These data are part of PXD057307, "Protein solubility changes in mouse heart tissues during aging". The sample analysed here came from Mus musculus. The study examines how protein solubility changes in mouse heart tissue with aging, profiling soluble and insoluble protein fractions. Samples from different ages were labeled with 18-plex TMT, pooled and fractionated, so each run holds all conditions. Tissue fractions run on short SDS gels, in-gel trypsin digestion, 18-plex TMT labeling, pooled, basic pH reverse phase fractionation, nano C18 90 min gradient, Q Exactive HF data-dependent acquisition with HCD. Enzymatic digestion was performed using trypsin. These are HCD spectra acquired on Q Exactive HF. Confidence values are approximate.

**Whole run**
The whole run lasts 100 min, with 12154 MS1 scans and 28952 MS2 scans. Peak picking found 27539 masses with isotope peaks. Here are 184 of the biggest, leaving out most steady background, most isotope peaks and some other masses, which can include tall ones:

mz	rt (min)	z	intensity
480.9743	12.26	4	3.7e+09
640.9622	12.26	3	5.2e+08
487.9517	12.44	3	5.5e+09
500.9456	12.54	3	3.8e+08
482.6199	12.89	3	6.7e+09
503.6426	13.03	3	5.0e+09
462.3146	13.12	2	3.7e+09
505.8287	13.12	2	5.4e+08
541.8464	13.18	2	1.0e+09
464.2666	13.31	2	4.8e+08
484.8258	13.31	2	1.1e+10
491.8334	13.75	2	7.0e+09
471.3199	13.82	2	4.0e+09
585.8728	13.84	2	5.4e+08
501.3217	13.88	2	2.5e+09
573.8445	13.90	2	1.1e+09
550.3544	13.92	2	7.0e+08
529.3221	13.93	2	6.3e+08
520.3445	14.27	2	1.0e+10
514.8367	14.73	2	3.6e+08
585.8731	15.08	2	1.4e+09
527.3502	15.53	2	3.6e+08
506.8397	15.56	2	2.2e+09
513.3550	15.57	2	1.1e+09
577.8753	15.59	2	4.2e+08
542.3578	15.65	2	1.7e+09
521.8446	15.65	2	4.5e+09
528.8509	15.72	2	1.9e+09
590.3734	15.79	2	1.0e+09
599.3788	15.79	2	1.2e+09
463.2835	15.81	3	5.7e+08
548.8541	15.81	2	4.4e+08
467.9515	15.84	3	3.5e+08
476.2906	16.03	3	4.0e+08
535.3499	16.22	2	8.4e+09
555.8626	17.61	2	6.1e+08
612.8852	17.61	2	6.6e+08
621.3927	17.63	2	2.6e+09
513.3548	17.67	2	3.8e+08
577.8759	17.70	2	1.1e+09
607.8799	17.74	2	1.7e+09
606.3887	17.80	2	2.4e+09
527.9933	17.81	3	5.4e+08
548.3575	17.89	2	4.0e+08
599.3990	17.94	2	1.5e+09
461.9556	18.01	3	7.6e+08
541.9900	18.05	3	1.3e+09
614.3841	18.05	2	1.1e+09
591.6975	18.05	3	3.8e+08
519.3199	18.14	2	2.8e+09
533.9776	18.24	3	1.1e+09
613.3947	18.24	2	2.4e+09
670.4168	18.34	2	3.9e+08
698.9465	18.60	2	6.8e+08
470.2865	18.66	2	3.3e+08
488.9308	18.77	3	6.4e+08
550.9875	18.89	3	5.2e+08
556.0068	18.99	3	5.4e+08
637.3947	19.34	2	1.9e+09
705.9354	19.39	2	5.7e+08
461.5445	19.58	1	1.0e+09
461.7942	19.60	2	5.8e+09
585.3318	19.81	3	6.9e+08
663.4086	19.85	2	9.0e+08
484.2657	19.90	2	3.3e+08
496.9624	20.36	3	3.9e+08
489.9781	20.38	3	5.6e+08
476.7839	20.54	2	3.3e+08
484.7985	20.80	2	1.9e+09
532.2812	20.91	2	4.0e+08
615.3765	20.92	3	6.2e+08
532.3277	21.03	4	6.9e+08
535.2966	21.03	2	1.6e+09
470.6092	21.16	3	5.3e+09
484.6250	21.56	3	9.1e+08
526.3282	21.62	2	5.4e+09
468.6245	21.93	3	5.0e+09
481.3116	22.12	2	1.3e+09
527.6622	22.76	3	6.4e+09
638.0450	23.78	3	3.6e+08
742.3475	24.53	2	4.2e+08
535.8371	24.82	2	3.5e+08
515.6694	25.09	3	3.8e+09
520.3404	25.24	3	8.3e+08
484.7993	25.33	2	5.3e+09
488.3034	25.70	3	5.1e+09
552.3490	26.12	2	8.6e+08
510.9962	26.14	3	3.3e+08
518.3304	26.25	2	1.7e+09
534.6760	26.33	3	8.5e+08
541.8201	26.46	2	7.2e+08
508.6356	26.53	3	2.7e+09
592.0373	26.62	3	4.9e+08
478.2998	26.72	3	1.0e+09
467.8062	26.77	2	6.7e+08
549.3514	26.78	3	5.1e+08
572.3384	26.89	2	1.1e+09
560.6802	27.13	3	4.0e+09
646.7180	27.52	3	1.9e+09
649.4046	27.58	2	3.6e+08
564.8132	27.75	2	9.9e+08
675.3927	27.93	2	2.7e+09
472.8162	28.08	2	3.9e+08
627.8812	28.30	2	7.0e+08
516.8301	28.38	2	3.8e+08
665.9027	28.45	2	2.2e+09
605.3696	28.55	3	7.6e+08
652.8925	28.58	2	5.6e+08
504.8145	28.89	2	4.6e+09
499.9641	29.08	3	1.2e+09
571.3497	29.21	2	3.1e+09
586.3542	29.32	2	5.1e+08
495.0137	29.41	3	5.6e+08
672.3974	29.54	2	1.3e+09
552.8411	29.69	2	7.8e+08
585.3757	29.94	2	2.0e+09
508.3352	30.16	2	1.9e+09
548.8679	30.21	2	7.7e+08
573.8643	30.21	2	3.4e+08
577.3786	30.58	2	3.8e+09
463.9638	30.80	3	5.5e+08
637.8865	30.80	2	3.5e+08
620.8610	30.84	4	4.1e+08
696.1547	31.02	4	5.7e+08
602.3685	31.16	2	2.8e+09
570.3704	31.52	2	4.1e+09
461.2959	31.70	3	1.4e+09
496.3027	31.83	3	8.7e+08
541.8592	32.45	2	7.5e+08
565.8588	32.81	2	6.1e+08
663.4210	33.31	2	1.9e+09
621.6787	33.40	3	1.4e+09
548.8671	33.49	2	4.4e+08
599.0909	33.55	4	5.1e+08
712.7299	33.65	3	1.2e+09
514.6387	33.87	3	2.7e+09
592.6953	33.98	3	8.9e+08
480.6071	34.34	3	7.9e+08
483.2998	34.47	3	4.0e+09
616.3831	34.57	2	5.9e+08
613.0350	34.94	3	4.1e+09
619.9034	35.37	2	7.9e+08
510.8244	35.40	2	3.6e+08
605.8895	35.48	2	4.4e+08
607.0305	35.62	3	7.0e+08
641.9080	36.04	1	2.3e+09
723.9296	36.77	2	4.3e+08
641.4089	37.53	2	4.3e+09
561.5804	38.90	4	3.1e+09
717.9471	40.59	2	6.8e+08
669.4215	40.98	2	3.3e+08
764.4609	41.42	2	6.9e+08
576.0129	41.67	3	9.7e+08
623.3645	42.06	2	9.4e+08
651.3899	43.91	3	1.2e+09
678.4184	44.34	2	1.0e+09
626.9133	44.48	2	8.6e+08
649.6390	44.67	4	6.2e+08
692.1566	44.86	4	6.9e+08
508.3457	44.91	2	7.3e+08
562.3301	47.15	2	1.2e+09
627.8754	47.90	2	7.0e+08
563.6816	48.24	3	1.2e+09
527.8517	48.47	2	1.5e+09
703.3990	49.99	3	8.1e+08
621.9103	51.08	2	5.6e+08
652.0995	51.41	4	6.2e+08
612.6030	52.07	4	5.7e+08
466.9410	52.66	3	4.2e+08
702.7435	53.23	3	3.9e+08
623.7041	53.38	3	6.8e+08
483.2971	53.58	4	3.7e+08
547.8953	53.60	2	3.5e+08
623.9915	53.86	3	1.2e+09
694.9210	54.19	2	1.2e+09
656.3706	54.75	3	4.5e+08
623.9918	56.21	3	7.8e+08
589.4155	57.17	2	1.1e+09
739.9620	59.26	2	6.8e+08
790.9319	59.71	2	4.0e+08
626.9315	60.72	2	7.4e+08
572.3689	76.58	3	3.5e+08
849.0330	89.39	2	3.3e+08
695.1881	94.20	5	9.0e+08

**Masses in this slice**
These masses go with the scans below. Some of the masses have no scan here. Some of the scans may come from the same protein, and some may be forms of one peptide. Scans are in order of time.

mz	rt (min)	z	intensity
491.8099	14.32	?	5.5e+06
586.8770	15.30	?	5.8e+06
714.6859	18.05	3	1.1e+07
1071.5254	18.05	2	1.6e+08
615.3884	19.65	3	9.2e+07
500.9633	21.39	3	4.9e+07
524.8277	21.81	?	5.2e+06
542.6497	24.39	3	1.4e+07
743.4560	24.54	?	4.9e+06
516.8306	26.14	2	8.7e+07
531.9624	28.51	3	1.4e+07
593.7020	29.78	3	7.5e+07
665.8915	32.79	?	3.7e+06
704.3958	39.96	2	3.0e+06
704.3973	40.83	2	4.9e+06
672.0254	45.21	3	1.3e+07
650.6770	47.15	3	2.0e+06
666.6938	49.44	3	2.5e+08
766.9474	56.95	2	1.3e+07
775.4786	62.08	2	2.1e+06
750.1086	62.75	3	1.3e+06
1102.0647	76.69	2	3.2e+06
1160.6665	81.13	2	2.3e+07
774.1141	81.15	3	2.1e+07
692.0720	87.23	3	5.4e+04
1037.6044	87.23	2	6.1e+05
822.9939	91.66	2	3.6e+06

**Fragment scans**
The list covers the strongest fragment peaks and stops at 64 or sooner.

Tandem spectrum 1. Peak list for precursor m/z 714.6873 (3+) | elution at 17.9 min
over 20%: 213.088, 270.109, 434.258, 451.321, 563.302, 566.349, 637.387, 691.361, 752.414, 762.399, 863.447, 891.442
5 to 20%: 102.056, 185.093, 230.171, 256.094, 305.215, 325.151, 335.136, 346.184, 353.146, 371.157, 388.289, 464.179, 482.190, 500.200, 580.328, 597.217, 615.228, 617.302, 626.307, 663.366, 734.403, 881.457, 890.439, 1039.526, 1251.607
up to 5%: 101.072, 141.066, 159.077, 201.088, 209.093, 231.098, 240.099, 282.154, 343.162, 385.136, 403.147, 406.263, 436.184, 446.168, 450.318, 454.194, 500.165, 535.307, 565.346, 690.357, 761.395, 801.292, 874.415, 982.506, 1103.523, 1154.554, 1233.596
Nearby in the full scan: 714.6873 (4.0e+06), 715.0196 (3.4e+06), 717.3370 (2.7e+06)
Ranked matches:
* [+304.2071]-EEQAEPDGTEDADK[+304.2071] [0.99]
Ion assignments:
| m/z | ion |
|---|---|
| 101.072 | immonium Q |
| 102.056 | immonium E |
| 141.066 | int GT-H2O |
| 159.077 | int GT |
| 185.093 | int PD-CO |
| 201.088 | int AE |
| 213.088 | int PD |
| 231.098 | int TE |
| 270.109 | int PDG |
| 305.215 | intact tag |
| 371.157 | int PDGT |
| 403.147 | int DGTE |
| 406.263 | a1 |
| 434.258 | b1 |
| 451.321 | y1 |
| 500.200 | int PDGTE |
| 535.307 | a2 |
| 563.302 | b2 |
| 566.349 | y2 |
| 615.228 | int PDGTED |
| 617.302 | y9-H2O 2+ |
| 626.307 | y9 2+ |
| 637.387 | y3 |
| 663.366 | a3 |
| 691.361 | b3 |
| 734.403 | y4-H2O |
| 752.414 | y4 |
| 762.399 | b4 |
| 863.447 | y5-H2O |
| 874.415 | b5-NH3 |
| 881.457 | y5 |
| 891.442 | b5 |
| 982.506 | y6 |
| 1039.526 | y7 |
| 1103.523 | b7 |
| 1154.554 | y8 |
| 1233.596 | y9-H2O |
| 1251.607 | y9 |

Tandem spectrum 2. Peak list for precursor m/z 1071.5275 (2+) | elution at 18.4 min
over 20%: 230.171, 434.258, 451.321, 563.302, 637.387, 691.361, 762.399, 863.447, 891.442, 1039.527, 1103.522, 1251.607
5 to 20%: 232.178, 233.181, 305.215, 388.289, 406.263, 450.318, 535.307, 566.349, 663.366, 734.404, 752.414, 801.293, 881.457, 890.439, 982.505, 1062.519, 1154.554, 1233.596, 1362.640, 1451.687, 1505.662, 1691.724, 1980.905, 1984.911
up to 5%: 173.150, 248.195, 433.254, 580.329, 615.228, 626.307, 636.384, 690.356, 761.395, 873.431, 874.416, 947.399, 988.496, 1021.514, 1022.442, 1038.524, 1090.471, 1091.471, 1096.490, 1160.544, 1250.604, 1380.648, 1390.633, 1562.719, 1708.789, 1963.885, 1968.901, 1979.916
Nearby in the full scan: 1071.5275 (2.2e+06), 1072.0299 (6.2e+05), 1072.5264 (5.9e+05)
The same neutral mass as scan 1, in a different charge state and at about the same time. Shared peaks include that scan's y3, y4, y5, y6, y7, y8, y9 and y9 2+.
Ranked matches:
* [+304.2071]-EEQAEPDGTEDADK[+304.2071] [0.99]
Ion assignments:
| m/z | ion |
|---|---|
| 305.215 | intact tag |
| 406.263 | a1 |
| 434.258 | b1 |
| 451.321 | y1 |
| 535.307 | a2 |
| 563.302 | b2 |
| 566.349 | y2 |
| 615.228 | int PDGTED |
| 626.307 | y9 2+ |
| 637.387 | y3 |
| 663.366 | a3 |
| 691.361 | b3 |
| 734.404 | y4-H2O |
| 752.414 | y4 |
| 762.399 | b4 |
| 863.447 | y5-H2O |
| 873.431 | b5-H2O |
| 874.416 | b5-NH3 |
| 881.457 | y5 |
| 891.442 | b5 |
| 982.505 | y6 |
| 988.496 | b6 |
| 1021.514 | y7-H2O |
| 1039.527 | y7 |
| 1062.519 | parent-H2O 2+ |
| 1103.522 | b7 |
| 1154.554 | y8 |
| 1160.544 | b8 |
| 1233.596 | y9-H2O |
| 1251.607 | y9 |
| 1362.640 | y10-H2O |
| 1380.648 | y10 |
| 1390.633 | b10 |
| 1451.687 | y11 |
| 1505.662 | b11 |
| 1562.719 | y12-NH3 |
| 1691.724 | b13 |
| 1708.789 | y13 |

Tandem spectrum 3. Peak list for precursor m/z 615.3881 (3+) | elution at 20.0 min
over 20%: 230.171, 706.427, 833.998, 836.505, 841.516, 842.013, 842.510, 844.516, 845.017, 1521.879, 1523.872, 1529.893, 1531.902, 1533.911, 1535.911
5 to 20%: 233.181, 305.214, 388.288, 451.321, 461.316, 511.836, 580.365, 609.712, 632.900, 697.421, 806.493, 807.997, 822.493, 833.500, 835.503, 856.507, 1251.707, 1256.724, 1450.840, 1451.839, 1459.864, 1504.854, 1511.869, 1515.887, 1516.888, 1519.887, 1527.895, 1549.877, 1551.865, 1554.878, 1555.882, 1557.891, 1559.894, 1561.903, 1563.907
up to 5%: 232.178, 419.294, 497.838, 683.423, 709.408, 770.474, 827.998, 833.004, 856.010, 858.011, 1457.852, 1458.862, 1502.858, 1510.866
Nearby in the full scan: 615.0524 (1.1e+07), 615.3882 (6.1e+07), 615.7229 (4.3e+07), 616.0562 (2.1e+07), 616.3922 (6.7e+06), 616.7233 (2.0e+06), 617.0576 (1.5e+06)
Ranked matches:
* [+304.2071]-RK[+304.2071]ELEEK[+304.2071] [0.90]
Ion assignments:
| m/z | ion |
|---|---|
| 305.214 | intact tag |
| 451.321 | y1 |
| 461.316 | b1 |
| 511.836 | b3 2+ |
| 580.365 | y2 |
| 609.712 | parent-NH3 3+ |
| 632.900 | b5 2+ |
| 683.423 | y6-H2O 2+ |
| 697.421 | b6 2+ |
| 709.408 | y3 |
| 822.493 | y4 |

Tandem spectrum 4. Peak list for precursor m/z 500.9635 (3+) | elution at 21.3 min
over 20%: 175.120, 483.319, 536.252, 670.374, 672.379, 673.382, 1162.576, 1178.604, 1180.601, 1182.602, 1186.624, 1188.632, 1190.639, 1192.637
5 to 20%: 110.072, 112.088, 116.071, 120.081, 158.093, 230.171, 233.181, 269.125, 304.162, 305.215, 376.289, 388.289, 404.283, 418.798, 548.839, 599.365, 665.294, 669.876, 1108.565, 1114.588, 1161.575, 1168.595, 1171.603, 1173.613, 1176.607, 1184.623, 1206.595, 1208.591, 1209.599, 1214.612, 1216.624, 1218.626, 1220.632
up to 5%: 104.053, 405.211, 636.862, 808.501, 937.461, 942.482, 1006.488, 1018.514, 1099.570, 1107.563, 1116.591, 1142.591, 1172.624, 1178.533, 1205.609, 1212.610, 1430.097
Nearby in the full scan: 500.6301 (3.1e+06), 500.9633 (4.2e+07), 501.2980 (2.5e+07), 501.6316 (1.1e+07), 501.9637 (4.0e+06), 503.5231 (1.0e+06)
Ranked matches:
* [+304.2071]-VK[+304.2071]EMTER [0.99]
Ion assignments:
| m/z | ion |
|---|---|
| 104.053 | immonium M |
| 112.088 | immonium R-NH3 |
| 158.093 | y1-NH3 |
| 175.120 | y1 |
| 304.162 | y2 |
| 305.215 | intact tag |
| 376.289 | a1 |
| 404.283 | b1 |
| 405.211 | y3 |
| 418.798 | b2 2+ |
| 483.319 | b3 2+ |
| 536.252 | y4 |
| 548.839 | b4 2+ |
| 599.365 | b5 2+ |
| 665.294 | y5 |

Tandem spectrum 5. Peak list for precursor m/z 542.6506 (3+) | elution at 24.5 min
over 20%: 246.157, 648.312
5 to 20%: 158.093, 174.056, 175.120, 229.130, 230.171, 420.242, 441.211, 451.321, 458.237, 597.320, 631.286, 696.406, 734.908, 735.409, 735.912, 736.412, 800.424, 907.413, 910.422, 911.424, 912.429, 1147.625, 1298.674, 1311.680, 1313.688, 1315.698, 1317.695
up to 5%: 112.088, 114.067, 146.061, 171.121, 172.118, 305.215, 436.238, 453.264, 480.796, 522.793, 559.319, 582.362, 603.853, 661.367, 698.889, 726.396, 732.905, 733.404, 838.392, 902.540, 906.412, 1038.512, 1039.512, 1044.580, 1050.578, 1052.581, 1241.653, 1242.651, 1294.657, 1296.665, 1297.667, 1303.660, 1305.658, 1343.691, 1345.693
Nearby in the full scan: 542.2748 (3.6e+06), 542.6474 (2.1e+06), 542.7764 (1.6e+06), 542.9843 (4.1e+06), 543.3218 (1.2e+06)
Ranked matches:
* [+304.2071]-DRPSGINMK[+304.2071] [0.90]
Ion assignments:
| m/z | ion |
|---|---|
| 112.088 | immonium R-NH3 |
| 305.215 | intact tag |
| 420.242 | b1 |
| 451.321 | y1 |
| 522.793 | b7 2+ |
| 559.319 | b2-NH3 |
| 582.362 | y2 |
| 603.853 | y8 2+ |
| 696.406 | y3 |
| 800.424 | b5-NH3 |
| 1044.580 | b7 |

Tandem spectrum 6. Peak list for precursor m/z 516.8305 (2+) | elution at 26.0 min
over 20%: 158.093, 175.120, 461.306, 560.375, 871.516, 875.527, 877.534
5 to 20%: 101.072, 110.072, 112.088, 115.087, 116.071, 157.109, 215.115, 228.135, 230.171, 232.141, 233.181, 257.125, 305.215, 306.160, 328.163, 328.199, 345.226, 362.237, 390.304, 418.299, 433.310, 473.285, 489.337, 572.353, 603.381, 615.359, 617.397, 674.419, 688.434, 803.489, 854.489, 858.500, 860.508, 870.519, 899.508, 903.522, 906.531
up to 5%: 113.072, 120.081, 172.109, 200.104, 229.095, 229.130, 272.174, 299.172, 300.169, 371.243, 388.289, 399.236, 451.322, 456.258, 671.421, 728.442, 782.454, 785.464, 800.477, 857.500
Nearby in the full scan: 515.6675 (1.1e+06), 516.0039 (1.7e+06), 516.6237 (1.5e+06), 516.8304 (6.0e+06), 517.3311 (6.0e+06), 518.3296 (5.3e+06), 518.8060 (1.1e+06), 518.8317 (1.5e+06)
Ranked matches:
* [+304.2071]-GVVQLGR [0.99]
Ion assignments:
| m/z | ion |
|---|---|
| 101.072 | immonium Q |
| 112.088 | immonium R-NH3 |
| 157.109 | y1-H2O |
| 158.093 | y1-NH3 |
| 175.120 | y1 |
| 215.115 | y2-NH3 |
| 232.141 | y2 |
| 299.172 | int QLG |
| 305.215 | intact tag |
| 328.199 | y3-NH3 |
| 345.226 | y3 |
| 362.237 | b1 |
| 433.310 | a2 |
| 456.258 | y4-NH3 |
| 461.306 | b2 |
| 473.285 | y4 |
| 560.375 | b3 |
| 572.353 | y5 |
| 671.421 | y6 |
| 688.434 | b4 |

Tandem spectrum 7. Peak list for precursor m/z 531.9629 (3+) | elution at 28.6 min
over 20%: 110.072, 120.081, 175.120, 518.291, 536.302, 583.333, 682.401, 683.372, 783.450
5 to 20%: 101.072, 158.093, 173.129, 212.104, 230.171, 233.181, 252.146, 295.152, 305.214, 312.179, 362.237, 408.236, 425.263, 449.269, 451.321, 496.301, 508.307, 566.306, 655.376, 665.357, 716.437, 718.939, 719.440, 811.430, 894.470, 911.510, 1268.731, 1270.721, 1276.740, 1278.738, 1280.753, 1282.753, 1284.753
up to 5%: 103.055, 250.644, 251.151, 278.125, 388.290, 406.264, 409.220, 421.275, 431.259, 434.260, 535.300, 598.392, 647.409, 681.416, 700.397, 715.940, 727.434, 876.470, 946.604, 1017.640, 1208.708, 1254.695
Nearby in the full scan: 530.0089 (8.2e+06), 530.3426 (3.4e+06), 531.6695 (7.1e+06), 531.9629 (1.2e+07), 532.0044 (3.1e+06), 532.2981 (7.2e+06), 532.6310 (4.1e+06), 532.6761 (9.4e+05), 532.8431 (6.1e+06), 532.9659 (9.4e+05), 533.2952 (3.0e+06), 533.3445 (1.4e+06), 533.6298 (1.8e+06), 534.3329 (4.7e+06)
Ranked matches:
* [+304.2071]-GSSFQTVSALHR [0.99]
Ion assignments:
| m/z | ion |
|---|---|
| 101.072 | immonium Q |
| 110.072 | immonium H |
| 120.081 | immonium F |
| 158.093 | y1-NH3 |
| 175.120 | y1 |
| 251.151 | int LH |
| 295.152 | y2-NH3 |
| 305.214 | intact tag |
| 312.179 | y2 |
| 362.237 | b1 |
| 408.236 | y3-NH3 |
| 409.220 | int SALH |
| 421.275 | a2 |
| 425.263 | y3 |
| 431.259 | b2-H2O |
| 449.269 | b2 |
| 496.301 | y4 |
| 508.307 | a3 |
| 518.291 | b3-H2O |
| 536.302 | b3 |
| 566.306 | y5-NH3 |
| 583.333 | y5 |
| 655.376 | a4 |
| 665.357 | b4-H2O |
| 682.401 | y6 |
| 683.372 | b4 |
| 783.450 | y7 |
| 811.430 | b5 |
| 894.470 | b6-H2O |
| 911.510 | y8 |

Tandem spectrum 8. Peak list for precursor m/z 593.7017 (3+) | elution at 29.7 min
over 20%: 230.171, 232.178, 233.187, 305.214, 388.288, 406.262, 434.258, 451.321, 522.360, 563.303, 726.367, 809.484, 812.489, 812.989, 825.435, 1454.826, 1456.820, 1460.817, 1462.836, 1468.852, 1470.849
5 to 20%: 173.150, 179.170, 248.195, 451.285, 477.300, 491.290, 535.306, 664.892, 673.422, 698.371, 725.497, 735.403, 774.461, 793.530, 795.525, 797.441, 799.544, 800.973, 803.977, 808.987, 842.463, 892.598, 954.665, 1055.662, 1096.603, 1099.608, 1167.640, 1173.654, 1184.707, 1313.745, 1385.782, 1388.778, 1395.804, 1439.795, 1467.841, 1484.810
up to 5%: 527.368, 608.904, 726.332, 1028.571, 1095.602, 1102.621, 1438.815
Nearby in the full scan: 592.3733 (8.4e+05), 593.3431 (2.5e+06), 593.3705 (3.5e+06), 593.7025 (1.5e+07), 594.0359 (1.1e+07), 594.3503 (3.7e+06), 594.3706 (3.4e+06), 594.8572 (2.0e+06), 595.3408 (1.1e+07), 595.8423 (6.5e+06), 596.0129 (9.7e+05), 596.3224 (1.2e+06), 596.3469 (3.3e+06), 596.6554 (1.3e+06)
Ranked matches:
* [+304.2071]-EEYVK[+304.2071]AK[+304.2071] [0.99]
Ion assignments:
| m/z | ion |
|---|---|
| 305.214 | intact tag |
| 406.262 | a1 |
| 434.258 | b1 |
| 451.321 | y1 |
| 522.360 | y2 |
| 527.368 | y4 2+ |
| 535.306 | a2 |
| 563.303 | b2 |
| 608.904 | y5 2+ |
| 664.892 | b6 2+ |
| 673.422 | y6 2+ |
| 698.371 | a3 |
| 726.367 | b3 |
| 797.441 | a4 |
| 825.435 | b4 |
| 954.665 | y3 |

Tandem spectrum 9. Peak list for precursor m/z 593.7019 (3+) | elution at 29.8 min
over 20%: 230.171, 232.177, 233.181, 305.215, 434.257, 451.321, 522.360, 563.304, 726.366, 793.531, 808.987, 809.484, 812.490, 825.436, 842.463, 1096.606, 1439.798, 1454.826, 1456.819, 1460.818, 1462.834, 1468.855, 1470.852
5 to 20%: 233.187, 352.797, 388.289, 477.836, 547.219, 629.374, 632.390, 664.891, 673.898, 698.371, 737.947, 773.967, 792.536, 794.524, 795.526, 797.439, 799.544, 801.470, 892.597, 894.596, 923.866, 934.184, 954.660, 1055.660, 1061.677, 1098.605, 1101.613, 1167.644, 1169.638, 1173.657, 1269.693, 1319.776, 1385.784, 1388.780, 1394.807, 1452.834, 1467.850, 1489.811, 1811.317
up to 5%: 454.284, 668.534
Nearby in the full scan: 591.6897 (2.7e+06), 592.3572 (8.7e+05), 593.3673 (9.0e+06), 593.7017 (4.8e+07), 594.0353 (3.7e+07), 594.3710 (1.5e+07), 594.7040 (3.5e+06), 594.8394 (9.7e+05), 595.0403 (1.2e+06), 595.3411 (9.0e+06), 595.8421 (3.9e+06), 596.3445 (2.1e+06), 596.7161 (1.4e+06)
The same precursor as scan 8 and at about the same time. The peaks in common include scan 8's b1, b2, b3, b4, b6 2+, y1, y2 and y3.
Ranked matches:
* [+304.2071]-EEYVK[+304.2071]AK[+304.2071] [0.98]
Ion assignments:
| m/z | ion |
|---|---|
| 305.215 | intact tag |
| 434.257 | b1 |
| 451.321 | y1 |
| 477.836 | y3 2+ |
| 522.360 | y2 |
| 563.304 | b2 |
| 629.374 | b5 2+ |
| 664.891 | b6 2+ |
| 698.371 | a3 |
| 726.366 | b3 |
| 797.439 | a4 |
| 825.436 | b4 |
| 954.660 | y3 |

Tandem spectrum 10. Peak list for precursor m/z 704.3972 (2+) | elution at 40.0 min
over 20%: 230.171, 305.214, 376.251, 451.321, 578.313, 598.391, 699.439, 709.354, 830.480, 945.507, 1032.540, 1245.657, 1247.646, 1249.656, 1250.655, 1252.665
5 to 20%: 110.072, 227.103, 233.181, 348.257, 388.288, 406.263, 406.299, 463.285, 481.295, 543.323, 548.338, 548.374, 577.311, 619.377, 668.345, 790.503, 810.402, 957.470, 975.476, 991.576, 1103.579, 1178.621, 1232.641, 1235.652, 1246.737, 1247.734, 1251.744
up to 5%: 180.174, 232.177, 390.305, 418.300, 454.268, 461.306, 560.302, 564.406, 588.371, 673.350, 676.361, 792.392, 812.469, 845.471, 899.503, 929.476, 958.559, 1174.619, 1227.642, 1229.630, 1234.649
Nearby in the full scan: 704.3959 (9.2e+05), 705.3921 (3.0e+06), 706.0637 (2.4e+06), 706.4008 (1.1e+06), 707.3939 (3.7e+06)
Ranked matches:
* [+304.2071]-ASDMTFK[+304.2071] [0.99]
Ion assignments:
| m/z | ion |
|---|---|
| 305.214 | intact tag |
| 348.257 | a1 |
| 376.251 | b1 |
| 451.321 | y1 |
| 463.285 | b2 |
| 560.302 | b3-H2O |
| 578.313 | b3 |
| 598.391 | y2 |
| 699.439 | y3 |
| 709.354 | b4 |
| 792.392 | b5-H2O |
| 810.402 | b5 |
| 812.469 | y4-H2O |
| 830.480 | y4 |
| 929.476 | a6 |
| 945.507 | y5 |
| 957.470 | b6 |
| 1032.540 | y6 |
Probable co-eluting peptide: [+304.2071]-IGGSPEIK[+304.2071] (2+, m/z 704.94): y2 564.406, b4 619.377, y4 790.503, b6 845.471, b7 958.559, y7 991.576

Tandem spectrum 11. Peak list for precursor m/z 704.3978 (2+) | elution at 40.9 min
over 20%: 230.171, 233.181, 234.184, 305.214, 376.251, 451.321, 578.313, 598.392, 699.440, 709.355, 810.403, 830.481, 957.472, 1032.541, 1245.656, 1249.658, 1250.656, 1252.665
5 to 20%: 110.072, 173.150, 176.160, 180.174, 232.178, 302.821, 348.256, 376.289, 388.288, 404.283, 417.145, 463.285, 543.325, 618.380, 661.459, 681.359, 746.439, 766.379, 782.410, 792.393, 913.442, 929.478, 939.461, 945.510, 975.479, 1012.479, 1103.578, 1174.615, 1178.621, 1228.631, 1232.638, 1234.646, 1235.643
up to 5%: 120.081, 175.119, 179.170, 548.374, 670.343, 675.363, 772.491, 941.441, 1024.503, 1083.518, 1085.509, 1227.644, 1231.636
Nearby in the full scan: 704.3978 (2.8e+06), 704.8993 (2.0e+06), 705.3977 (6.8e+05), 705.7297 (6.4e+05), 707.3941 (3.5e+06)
Same precursor as scan 10. Shared peaks include that scan's b5, b6, y1, y2, y3, y4, y5 and y6.
Ranked matches:
* [+304.2071]-ASDMTFK[+304.2071] [0.99]
Ion assignments:
| m/z | ion |
|---|---|
| 120.081 | immonium F |
| 305.214 | intact tag |
| 348.256 | a1 |
| 376.251 | b1 |
| 451.321 | y1 |
| 463.285 | b2 |
| 578.313 | b3 |
| 598.392 | y2 |
| 681.359 | a4 |
| 699.440 | y3 |
| 709.355 | b4 |
| 782.410 | a5 |
| 792.393 | b5-H2O |
| 810.403 | b5 |
| 830.481 | y4 |
| 929.478 | a6 |
| 939.461 | b6-H2O |
| 945.510 | y5 |
| 957.472 | b6 |
| 1032.541 | y6 |

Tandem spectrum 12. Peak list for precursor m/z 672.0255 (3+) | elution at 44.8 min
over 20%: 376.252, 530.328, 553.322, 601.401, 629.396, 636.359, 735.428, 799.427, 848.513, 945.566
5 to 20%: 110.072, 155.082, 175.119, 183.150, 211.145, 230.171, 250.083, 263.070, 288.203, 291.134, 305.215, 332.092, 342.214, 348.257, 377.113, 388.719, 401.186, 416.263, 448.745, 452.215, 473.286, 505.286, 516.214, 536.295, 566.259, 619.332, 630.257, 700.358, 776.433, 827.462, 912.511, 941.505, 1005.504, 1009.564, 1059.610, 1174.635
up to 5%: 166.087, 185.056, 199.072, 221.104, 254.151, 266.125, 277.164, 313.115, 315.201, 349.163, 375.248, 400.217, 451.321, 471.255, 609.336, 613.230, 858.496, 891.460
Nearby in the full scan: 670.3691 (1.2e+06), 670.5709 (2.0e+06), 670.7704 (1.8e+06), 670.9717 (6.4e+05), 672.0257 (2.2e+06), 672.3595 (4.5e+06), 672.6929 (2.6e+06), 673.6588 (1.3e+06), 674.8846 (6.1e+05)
Ranked matches:
* [+304.2071]-APGVM[+15.9949]DNPLVM[+15.9949]HQLR [0.99]
Ion assignments:
| m/z | ion |
|---|---|
| 110.072 | immonium H |
| 155.082 | int PG |
| 175.119 | y1 |
| 183.150 | int PL-CO |
| 211.145 | int PL |
| 254.151 | int PGV |
| 263.070 | int M[+15.9949]D |
| 266.125 | int HQ |
| 277.164 | y4 2+ |
| 288.203 | y2 |
| 305.215 | intact tag |
| 348.257 | a1 |
| 376.252 | b1 |
| 377.113 | int M[+15.9949]DN |
| 400.217 | y6 2+ |
| 401.186 | int PGVM[+15.9949] |
| 416.263 | y3 |
| 473.286 | y8-CH4SO 2+ |
| 505.286 | y8 2+ |
| 516.214 | int PGVM[+15.9949]D |
| 530.328 | b3 |
| 536.295 | y4-NH3 |
| 553.322 | y4 |
| 601.401 | a4 |
| 629.396 | b4 |
| 630.257 | int PGVM[+15.9949]DN |
| 636.359 | y5-CH4SO |
| 700.358 | y5 |
| 735.428 | y6-CH4SO |
| 776.433 | b5 |
| 799.427 | y6 |
| 827.462 | b6-CH4SO |
| 848.513 | y7-CH4SO |
| 891.460 | b6 |
| 912.511 | y7 |
| 941.505 | b7-CH4SO |
| 945.566 | y8-CH4SO |
| 1005.504 | b7 |
| 1009.564 | y8 |
| 1059.610 | y9-CH4SO |
| 1174.635 | y10-CH4SO |

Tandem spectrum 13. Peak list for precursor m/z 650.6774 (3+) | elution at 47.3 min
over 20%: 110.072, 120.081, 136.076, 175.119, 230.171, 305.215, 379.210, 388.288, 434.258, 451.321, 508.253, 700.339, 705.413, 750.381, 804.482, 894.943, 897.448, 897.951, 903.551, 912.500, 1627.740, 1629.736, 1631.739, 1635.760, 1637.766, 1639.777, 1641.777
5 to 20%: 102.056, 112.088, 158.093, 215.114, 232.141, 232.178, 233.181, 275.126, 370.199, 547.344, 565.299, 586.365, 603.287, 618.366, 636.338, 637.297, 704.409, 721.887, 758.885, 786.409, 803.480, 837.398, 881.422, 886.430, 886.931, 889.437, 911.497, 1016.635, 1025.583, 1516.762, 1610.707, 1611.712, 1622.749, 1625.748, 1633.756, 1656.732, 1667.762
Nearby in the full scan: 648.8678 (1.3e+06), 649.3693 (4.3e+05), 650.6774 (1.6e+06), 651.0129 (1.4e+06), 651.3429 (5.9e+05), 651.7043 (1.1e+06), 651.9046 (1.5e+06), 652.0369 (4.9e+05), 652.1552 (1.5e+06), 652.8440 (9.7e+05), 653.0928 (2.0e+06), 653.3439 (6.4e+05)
Ranked matches:
* [+304.2071]-EMANMK[+304.2071]EEFGR [0.99]
Ion assignments:
| m/z | ion |
|---|---|
| 102.056 | immonium E |
| 112.088 | immonium R-NH3 |
| 120.081 | immonium F |
| 158.093 | y1-NH3 |
| 175.119 | y1 |
| 215.114 | y2-NH3 |
| 232.141 | y2 |
| 305.215 | intact tag |
| 379.210 | y3 |
| 434.258 | b1 |
| 508.253 | y4 |
| 565.299 | b2 |
| 636.338 | b3 |
| 637.297 | y5 |
| 721.887 | b7 2+ |
| 750.381 | b4 |
| 758.885 | y10 2+ |
| 786.409 | b8 2+ |
| 881.422 | b5 |
| 1516.762 | y10 |

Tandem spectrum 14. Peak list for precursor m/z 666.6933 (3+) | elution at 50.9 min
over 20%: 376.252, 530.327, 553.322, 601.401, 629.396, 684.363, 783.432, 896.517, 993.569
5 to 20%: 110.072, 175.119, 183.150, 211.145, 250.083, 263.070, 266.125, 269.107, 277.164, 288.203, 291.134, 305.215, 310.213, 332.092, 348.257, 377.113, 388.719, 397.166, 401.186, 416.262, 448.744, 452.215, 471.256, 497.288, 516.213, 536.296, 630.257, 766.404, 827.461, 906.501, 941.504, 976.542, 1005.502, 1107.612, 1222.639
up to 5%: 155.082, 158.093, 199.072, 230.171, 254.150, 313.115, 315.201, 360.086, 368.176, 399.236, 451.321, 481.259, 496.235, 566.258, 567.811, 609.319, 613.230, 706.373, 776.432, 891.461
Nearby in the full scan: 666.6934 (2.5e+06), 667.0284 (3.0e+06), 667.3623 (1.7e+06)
Compared with scan 12, this peptide measures about 16.00 Da lighter. Shared peaks include that scan's b5, b6, b7, y1, y2, y3, y4 and y4 2+. Shifted by that mass, divided by the ion's charge: scan 12's y5 to 684.363, y6 to 783.432, y7 to 896.517, y8 to 993.569, y8 2+ to 497.288.
Ranked matches:
* [+304.2071]-APGVM[+15.9949]DNPLVMHQLR [0.99]
Ion assignments:
| m/z | ion |
|---|---|
| 110.072 | immonium H |
| 155.082 | int PG |
| 158.093 | y1-NH3 |
| 175.119 | y1 |
| 183.150 | int PL-CO |
| 211.145 | int PL |
| 254.150 | int PGV |
| 263.070 | int M[+15.9949]D |
| 266.125 | int HQ |
| 269.107 | int MH |
| 277.164 | y4 2+ |
| 288.203 | y2 |
| 305.215 | intact tag |
| 310.213 | int PLV |
| 348.257 | a1 |
| 368.176 | int VMH |
| 376.252 | b1 |
| 377.113 | int M[+15.9949]DN |
| 397.166 | int MHQ |
| 399.236 | y3-NH3 |
| 401.186 | int PGVM[+15.9949] |
| 416.262 | y3 |
| 481.259 | int LVMH |
| 496.235 | int VMHQ |
| 497.288 | y8 2+ |
| 516.213 | int PGVM[+15.9949]D |
| 530.327 | b3 |
| 536.296 | y4-NH3 |
| 553.322 | y4 |
| 601.401 | a4 |
| 629.396 | b4 |
| 630.257 | int PGVM[+15.9949]DN |
| 684.363 | y5 |
| 706.373 | int PLVMHQ |
| 766.404 | y6-NH3 |
| 776.432 | b5 |
| 783.432 | y6 |
| 827.461 | b6-CH4SO |
| 891.461 | b6 |
| 896.517 | y7 |
| 941.504 | b7-CH4SO |
| 976.542 | y8-NH3 |
| 993.569 | y8 |
| 1005.502 | b7 |
| 1107.612 | y9 |
| 1222.639 | y10 |

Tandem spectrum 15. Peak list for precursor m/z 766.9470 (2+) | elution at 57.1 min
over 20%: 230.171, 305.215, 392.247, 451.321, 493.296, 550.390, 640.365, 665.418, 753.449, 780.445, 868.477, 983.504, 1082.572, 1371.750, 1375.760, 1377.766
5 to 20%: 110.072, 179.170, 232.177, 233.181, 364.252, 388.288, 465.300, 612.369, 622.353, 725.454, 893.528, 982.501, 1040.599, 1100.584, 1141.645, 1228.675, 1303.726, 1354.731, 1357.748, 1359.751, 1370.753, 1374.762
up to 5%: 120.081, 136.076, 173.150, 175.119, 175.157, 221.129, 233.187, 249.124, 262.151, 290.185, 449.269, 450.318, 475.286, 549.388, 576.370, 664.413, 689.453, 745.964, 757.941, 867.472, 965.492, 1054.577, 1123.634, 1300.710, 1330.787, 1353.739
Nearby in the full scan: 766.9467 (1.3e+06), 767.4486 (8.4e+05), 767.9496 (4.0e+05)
Ranked matches:
* [+304.2071]-STFLDDVK[+304.2071] [0.99]
Ion assignments:
| m/z | ion |
|---|---|
| 120.081 | immonium F |
| 221.129 | int TF-CO |
| 249.124 | int TF |
| 305.215 | intact tag |
| 364.252 | a1 |
| 392.247 | b1 |
| 451.321 | y1 |
| 465.300 | a2 |
| 475.286 | b2-H2O |
| 493.296 | b2 |
| 550.390 | y2 |
| 612.369 | a3 |
| 622.353 | b3-H2O |
| 640.365 | b3 |
| 665.418 | y3 |
| 725.454 | a4 |
| 753.449 | b4 |
| 757.941 | parent-H2O 2+ |
| 780.445 | y4 |
| 868.477 | b5 |
| 893.528 | y5 |
| 965.492 | b6-H2O |
| 983.504 | b6 |
| 1040.599 | y6 |
| 1054.577 | a7 |
| 1082.572 | b7 |
| 1123.634 | y7-H2O |
| 1141.645 | y7 |

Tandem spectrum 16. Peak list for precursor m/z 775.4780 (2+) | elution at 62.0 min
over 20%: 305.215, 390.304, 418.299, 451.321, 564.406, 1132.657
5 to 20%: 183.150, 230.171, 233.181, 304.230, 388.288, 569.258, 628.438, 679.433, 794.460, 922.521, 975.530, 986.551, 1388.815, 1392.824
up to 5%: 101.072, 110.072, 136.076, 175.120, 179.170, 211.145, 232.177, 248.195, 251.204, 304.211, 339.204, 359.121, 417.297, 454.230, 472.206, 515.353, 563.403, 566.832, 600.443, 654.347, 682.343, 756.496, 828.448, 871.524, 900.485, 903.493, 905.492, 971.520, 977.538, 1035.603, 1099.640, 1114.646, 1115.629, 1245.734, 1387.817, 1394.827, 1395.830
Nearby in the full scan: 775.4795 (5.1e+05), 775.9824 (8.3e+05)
Ranked matches:
* [+304.2071]-IPLQDDLK[+304.2071] [0.99]
Ion assignments:
| m/z | ion |
|---|---|
| 101.072 | immonium Q |
| 183.150 | int PL-CO |
| 211.145 | int PL |
| 305.215 | intact tag |
| 339.204 | int PLQ |
| 359.121 | int QDD |
| 390.304 | a1 |
| 418.299 | b1 |
| 451.321 | y1 |
| 454.230 | int PLQD |
| 472.206 | int LQDD |
| 515.353 | b2 |
| 564.406 | y2 |
| 566.832 | y7 2+ |
| 569.258 | int PLQDD |
| 600.443 | a3 |
| 628.438 | b3 |
| 679.433 | y3 |
| 682.343 | int PLQDDL |
| 756.496 | b4 |
| 794.460 | y4 |
| 871.524 | b5 |
| 905.492 | y5-NH3 |
| 922.521 | y5 |
| 986.551 | b6 |
| 1035.603 | y6 |
| 1099.640 | b7 |
| 1114.646 | y7-H2O |
| 1115.629 | y7-NH3 |
| 1132.657 | y7 |

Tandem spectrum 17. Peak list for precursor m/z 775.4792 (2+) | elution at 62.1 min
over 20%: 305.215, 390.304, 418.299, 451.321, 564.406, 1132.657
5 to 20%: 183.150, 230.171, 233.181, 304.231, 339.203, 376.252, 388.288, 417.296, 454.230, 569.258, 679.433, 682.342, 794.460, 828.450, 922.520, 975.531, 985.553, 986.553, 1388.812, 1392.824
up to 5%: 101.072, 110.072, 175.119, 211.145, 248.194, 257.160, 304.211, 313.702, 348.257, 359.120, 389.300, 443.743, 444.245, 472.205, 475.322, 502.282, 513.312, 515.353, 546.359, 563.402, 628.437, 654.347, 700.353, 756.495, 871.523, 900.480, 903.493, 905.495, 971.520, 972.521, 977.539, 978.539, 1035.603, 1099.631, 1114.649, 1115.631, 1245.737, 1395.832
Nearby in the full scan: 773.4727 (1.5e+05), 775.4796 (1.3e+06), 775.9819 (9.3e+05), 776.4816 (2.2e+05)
The same precursor as scan 16 and at about the same time. Shared peaks include that scan's b7, y1, y2, y3, y4, y5, y6 and y7.
Ranked matches:
* [+304.2071]-IPLQDDLK[+304.2071] [0.99]
Ion assignments:
| m/z | ion |
|---|---|
| 101.072 | immonium Q |
| 183.150 | int PL-CO |
| 211.145 | int PL |
| 305.215 | intact tag |
| 339.203 | int PLQ |
| 359.120 | int QDD |
| 390.304 | a1 |
| 418.299 | b1 |
| 451.321 | y1 |
| 454.230 | int PLQD |
| 472.205 | int LQDD |
| 515.353 | b2 |
| 564.406 | y2 |
| 569.258 | int PLQDD |
| 628.437 | b3 |
| 679.433 | y3 |
| 682.342 | int PLQDDL |
| 756.495 | b4 |
| 794.460 | y4 |
| 871.523 | b5 |
| 905.495 | y5-NH3 |
| 922.520 | y5 |
| 986.553 | b6 |
| 1035.603 | y6 |
| 1099.631 | b7 |
| 1114.649 | y7-H2O |
| 1115.631 | y7-NH3 |
| 1132.657 | y7 |

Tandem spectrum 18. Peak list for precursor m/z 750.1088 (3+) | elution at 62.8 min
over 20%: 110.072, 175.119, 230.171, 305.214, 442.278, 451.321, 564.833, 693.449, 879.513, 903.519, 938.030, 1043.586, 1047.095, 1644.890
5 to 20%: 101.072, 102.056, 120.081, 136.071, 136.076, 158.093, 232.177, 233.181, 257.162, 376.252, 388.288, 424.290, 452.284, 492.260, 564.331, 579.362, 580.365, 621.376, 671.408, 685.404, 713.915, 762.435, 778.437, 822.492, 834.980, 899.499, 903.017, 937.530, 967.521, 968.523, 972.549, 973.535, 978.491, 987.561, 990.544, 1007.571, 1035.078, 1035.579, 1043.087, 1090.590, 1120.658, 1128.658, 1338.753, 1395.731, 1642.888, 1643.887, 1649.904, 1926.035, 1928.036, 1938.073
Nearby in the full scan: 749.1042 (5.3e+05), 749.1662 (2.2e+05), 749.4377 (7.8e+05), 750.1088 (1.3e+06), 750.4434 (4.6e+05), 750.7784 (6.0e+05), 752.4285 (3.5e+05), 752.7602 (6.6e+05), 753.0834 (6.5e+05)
Ranked matches:
* [+304.2071]-FK[+304.2071]EDLQGELEK[+304.2071] [0.99]
Ion assignments:
| m/z | ion |
|---|---|
| 101.072 | immonium Q |
| 102.056 | immonium E |
| 120.081 | immonium F |
| 305.214 | intact tag |
| 424.290 | a1 |
| 451.321 | y1 |
| 452.284 | b1 |
| 564.833 | b4 2+ |
| 580.365 | y2 |
| 621.376 | b5 2+ |
| 685.404 | b6 2+ |
| 693.449 | y3 |
| 713.915 | b7 2+ |
| 778.437 | b8 2+ |
| 822.492 | y4 |
| 834.980 | b9 2+ |
| 879.513 | y5 |
| 899.499 | b10 2+ |
| 990.544 | y6-NH3 |
| 1007.571 | y6 |
| 1120.658 | y7 |
| 1128.658 | b4 |

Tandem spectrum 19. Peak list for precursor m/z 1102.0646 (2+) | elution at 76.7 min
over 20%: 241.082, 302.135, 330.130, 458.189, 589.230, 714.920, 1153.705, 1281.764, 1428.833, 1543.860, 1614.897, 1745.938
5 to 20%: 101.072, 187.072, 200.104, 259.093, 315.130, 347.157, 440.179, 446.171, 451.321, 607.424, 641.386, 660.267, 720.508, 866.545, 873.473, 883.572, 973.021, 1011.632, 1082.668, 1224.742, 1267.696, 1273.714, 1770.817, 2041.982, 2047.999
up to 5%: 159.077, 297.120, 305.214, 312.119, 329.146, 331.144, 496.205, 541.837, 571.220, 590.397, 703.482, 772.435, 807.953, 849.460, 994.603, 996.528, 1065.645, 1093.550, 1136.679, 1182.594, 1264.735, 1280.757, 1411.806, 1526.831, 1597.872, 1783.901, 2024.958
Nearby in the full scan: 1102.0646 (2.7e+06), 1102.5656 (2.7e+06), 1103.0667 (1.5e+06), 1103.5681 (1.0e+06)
Ranked matches:
* [+42.0106]-TDAQMADFGAAAQYLRK[+304.2071] [0.99]
Ion assignments:
| m/z | ion |
|---|---|
| 101.072 | immonium Q |
| 159.077 | int DA-CO |
| 187.072 | int DA |
| 200.104 | int AQ |
| 241.082 | b2-H2O |
| 259.093 | b2 |
| 302.135 | a3 |
| 305.214 | intact tag |
| 312.119 | b3-H2O |
| 315.130 | int DAQ |
| 330.130 | b3 |
| 331.144 | int AQM |
| 440.179 | b4-H2O |
| 446.171 | int DAQM |
| 451.321 | y1 |
| 458.189 | b4 |
| 571.220 | b5-H2O |
| 589.230 | b5 |
| 590.397 | y2-NH3 |
| 607.424 | y2 |
| 641.386 | y9 2+ |
| 660.267 | b6 |
| 703.482 | y3-NH3 |
| 714.920 | y10 2+ |
| 720.508 | y3 |
| 772.435 | y11 2+ |
| 807.953 | y12 2+ |
| 866.545 | y4-NH3 |
| 873.473 | y13 2+ |
| 883.572 | y4 |
| 973.021 | y15 2+ |
| 994.603 | y5-NH3 |
| 1011.632 | y5 |
| 1065.645 | y6-NH3 |
| 1082.668 | y6 |
| 1093.550 | parent-NH3 2+ |
| 1136.679 | y7-NH3 |
| 1153.705 | y7 |
| 1224.742 | y8 |
| 1264.735 | y9-NH3 |
| 1281.764 | y9 |
| 1411.806 | y10-NH3 |
| 1428.833 | y10 |
| 1526.831 | y11-NH3 |
| 1543.860 | y11 |
| 1597.872 | y12-NH3 |
| 1614.897 | y12 |
| 1745.938 | y13 |

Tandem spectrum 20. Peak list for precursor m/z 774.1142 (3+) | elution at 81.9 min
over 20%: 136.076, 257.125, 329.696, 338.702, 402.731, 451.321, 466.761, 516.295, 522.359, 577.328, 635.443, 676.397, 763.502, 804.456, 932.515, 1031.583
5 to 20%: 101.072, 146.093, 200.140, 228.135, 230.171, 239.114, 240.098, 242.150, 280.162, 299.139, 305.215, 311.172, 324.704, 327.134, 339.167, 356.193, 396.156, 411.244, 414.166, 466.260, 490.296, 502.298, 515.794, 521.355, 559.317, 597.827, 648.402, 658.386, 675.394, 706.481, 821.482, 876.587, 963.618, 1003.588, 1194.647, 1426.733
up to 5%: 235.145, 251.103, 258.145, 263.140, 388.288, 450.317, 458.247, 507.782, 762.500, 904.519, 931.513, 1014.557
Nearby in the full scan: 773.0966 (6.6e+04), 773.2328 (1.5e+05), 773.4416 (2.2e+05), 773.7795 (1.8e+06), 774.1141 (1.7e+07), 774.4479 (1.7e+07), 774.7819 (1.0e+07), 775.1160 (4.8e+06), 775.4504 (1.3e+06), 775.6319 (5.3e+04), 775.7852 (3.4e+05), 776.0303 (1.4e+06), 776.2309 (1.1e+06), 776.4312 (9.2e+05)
Ranked matches:
* [+304.2071]-GQSVQQVYYSIGALAK[+304.2071] [0.99]
Ion assignments:
| m/z | ion |
|---|---|
| 101.072 | immonium Q |
| 136.076 | immonium Y |
| 200.140 | int VQ-CO |
| 228.135 | int VQ |
| 235.145 | int VY-CO |
| 242.150 | int IGA |
| 251.103 | int YS |
| 257.125 | int QQ |
| 258.145 | int SIG |
| 263.140 | int VY |
| 299.139 | int YY-CO |
| 305.215 | intact tag |
| 327.134 | int YY |
| 356.193 | int VQQ |
| 396.156 | int YYS-H2O |
| 414.166 | int YYS |
| 451.321 | y1 |
| 490.296 | b2 |
| 522.359 | y2 |
| 559.317 | b3-H2O |
| 577.328 | b3 |
| 635.443 | y3 |
| 648.402 | a4 |
| 658.386 | b4-H2O |
| 676.397 | b4 |
| 706.481 | y4 |
| 763.502 | y5 |
| 804.456 | b5 |
| 876.587 | y6 |
| 904.519 | a6 |
| 932.515 | b6 |
| 963.618 | y7 |
| 1003.588 | a7 |
| 1014.557 | b7-NH3 |
| 1031.583 | b7 |
| 1194.647 | b8 |
| 1426.733 | b10-H2O |

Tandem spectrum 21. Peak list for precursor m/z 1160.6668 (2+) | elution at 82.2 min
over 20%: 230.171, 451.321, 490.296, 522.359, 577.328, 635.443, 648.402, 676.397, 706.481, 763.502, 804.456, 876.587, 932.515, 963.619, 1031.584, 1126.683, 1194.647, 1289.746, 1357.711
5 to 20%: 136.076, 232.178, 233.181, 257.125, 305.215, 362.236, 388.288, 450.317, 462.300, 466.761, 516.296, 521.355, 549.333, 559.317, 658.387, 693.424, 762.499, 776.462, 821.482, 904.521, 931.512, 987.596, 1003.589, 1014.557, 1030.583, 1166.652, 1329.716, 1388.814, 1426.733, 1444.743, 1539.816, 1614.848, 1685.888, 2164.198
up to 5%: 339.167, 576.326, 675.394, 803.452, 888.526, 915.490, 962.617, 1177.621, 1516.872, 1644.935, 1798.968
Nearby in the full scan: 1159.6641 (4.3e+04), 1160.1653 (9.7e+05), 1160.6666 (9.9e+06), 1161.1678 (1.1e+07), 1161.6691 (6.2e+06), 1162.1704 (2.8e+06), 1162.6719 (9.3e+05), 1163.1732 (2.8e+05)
The same neutral mass as scan 20, in a different charge state and at about the same time. The peaks in common include scan 20's b8, y1, y2, y3, y4, y5, y6 and y7.
Ranked matches:
* [+304.2071]-GQSVQQVYYSIGALAK[+304.2071] [0.99]
Ion assignments:
| m/z | ion |
|---|---|
| 136.076 | immonium Y |
| 257.125 | int QQ |
| 305.215 | intact tag |
| 362.236 | b1 |
| 451.321 | y1 |
| 462.300 | a2 |
| 490.296 | b2 |
| 522.359 | y2 |
| 549.333 | a3 |
| 559.317 | b3-H2O |
| 577.328 | b3 |
| 635.443 | y3 |
| 648.402 | a4 |
| 658.387 | b4-H2O |
| 676.397 | b4 |
| 706.481 | y4 |
| 763.502 | y5 |
| 776.462 | a5 |
| 804.456 | b5 |
| 876.587 | y6 |
| 904.521 | a6 |
| 915.490 | b6-NH3 |
| 932.515 | b6 |
| 963.619 | y7 |
| 1003.589 | a7 |
| 1014.557 | b7-NH3 |
| 1031.584 | b7 |
| 1126.683 | y8 |
| 1166.652 | a8 |
| 1177.621 | b8-NH3 |
| 1194.647 | b8 |
| 1289.746 | y9 |
| 1329.716 | a9 |
| 1357.711 | b9 |
| 1388.814 | y10 |
| 1426.733 | b10-H2O |
| 1444.743 | b10 |
| 1516.872 | y11 |
| 1539.816 | b11-H2O |
| 1614.848 | b12 |
| 1644.935 | y12 |
| 1685.888 | b13 |
| 1798.968 | b14 |

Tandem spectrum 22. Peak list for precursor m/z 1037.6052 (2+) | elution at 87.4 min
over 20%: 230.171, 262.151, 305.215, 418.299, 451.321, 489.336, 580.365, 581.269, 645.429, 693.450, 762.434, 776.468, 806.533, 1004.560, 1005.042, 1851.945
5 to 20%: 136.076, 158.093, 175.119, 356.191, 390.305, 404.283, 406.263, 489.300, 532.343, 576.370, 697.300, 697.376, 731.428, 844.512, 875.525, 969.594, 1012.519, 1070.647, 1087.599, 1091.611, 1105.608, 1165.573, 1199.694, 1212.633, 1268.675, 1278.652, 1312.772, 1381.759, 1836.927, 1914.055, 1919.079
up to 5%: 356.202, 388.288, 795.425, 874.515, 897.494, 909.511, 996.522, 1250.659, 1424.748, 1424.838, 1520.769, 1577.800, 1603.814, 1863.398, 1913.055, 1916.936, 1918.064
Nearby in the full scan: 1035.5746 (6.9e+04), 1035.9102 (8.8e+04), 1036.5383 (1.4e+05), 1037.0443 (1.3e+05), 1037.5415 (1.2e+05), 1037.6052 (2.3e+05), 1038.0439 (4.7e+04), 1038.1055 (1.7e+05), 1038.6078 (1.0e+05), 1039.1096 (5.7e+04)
Ranked matches:
* [+304.2071]-LASADIETYLLEK[+304.2071] [0.99]
Ion assignments:
| m/z | ion |
|---|---|
| 136.076 | immonium Y |
| 305.215 | intact tag |
| 390.305 | a1 |
| 418.299 | b1 |
| 451.321 | y1 |
| 489.336 | b2 |
| 576.370 | b3 |
| 580.365 | y2 |
| 693.450 | y3 |
| 762.434 | b5 |
| 806.533 | y4 |
| 875.525 | b6 |
| 969.594 | y5 |
| 1004.560 | b7 |
| 1070.647 | y6 |
| 1087.599 | b8-H2O |
| 1105.608 | b8 |
| 1199.694 | y7 |
| 1250.659 | b9-H2O |
| 1268.675 | b9 |
| 1312.772 | y8 |
| 1381.759 | b10 |

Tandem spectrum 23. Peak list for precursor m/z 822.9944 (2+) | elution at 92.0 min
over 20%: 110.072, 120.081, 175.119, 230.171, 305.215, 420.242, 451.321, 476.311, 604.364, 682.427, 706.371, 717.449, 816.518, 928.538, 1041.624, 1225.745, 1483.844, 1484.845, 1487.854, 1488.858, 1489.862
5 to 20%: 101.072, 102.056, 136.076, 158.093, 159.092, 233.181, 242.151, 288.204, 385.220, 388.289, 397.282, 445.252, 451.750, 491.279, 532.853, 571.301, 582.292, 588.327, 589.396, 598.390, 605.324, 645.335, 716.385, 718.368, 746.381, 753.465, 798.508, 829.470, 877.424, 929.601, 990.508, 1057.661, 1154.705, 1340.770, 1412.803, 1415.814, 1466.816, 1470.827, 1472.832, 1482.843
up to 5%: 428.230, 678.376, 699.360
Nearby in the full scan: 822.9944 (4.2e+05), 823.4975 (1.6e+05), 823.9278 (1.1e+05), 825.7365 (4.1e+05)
Ranked matches:
* [+304.2071]-DALLVIQWNIR [0.99]
Ion assignments:
| m/z | ion |
|---|---|
| 101.072 | immonium Q |
| 158.093 | y1-NH3 |
| 159.092 | immonium W |
| 175.119 | y1 |
| 242.151 | int IQ |
| 288.204 | y2 |
| 305.215 | intact tag |
| 385.220 | y3-NH3 |
| 397.282 | int ALLV |
| 420.242 | b1 |
| 428.230 | int IQW |
| 491.279 | b2 |
| 571.301 | y4-NH3 |
| 588.327 | y4 |
| 604.364 | b3 |
| 699.360 | y5-NH3 |
| 716.385 | y5 |
| 717.449 | b4 |
| 798.508 | b5-H2O |
| 816.518 | b5 |
| 829.470 | y6 |
| 928.538 | y7 |
| 929.601 | b6 |
| 1041.624 | y8 |
| 1057.661 | b7 |
| 1154.705 | y9 |
| 1225.745 | y10 |

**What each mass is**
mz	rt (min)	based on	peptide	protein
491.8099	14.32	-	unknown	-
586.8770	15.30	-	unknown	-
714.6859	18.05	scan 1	[+304.2071]-EEQAEPDGTEDADK[+304.2071]	Myh6
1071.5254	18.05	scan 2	[+304.2071]-EEQAEPDGTEDADK[+304.2071]	Myh6
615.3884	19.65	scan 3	[+304.2071]-RK[+304.2071]ELEEK[+304.2071]	Myh6 (or a close relative)
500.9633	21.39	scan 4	[+304.2071]-VK[+304.2071]EMTER	Myh6 (or a close relative)
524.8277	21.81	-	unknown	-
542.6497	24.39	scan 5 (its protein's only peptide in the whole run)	[+304.2071]-DRPSGINMK[+304.2071]	Scrn3 (rests on one peptide)
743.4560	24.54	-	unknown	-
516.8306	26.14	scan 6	[+304.2071]-GVVQLGR	C9
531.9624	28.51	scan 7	[+304.2071]-GSSFQTVSALHR	Myh6 (or a close relative)
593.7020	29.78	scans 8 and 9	[+304.2071]-EEYVK[+304.2071]AK[+304.2071]	Myh6
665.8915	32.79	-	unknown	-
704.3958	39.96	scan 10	[+304.2071]-ASDMTFK[+304.2071]	Myh6
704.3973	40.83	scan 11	[+304.2071]-ASDMTFK[+304.2071]	Myh6
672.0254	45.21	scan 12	[+304.2071]-APGVM[+15.9949]DNPLVM[+15.9949]HQLR	Myh6
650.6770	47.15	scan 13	[+304.2071]-EMANMK[+304.2071]EEFGR	Myh6
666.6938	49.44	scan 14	[+304.2071]-APGVM[+15.9949]DNPLVMHQLR	Myh6
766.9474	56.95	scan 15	[+304.2071]-STFLDDVK[+304.2071]	C9
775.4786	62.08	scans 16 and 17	[+304.2071]-IPLQDDLK[+304.2071]	C9
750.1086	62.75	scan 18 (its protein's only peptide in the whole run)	[+304.2071]-FK[+304.2071]EDLQGELEK[+304.2071]	Trim7 (rests on one peptide)
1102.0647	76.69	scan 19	[+42.0106]-TDAQMADFGAAAQYLRK[+304.2071]	Myh6
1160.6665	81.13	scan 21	[+304.2071]-GQSVQQVYYSIGALAK[+304.2071]	Myh6
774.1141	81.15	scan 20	[+304.2071]-GQSVQQVYYSIGALAK[+304.2071]	Myh6
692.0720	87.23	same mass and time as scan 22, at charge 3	[+304.2071]-LASADIETYLLEK[+304.2071]	Myh6 (or a close relative)
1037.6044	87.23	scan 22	[+304.2071]-LASADIETYLLEK[+304.2071]	Myh6 (or a close relative)
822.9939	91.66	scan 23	[+304.2071]-DALLVIQWNIR	Myh6

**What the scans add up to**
- Scans 1, 2, 3, 4, 7, 8, 9, 10, 11, 12, 13, 14, 19, 20, 21, 22 and 23: 12 peptides of Myosin-6 (Myh6, Q02566). These scans cover residues 2-18, 44-50, 259-271, 371-384, 415-430, 544-550, 643-654, 682-696, 811-821, 850-860, 872-878 and 921-927 of its 1938 residues. 4 of the peptides could also come from a close relative.
- Scans 6, 15, 16 and 17: 3 peptides of Complement component C9 (C9, P06683). These scans cover residues 297-303, 315-322 and 387-394 of its 548 residues.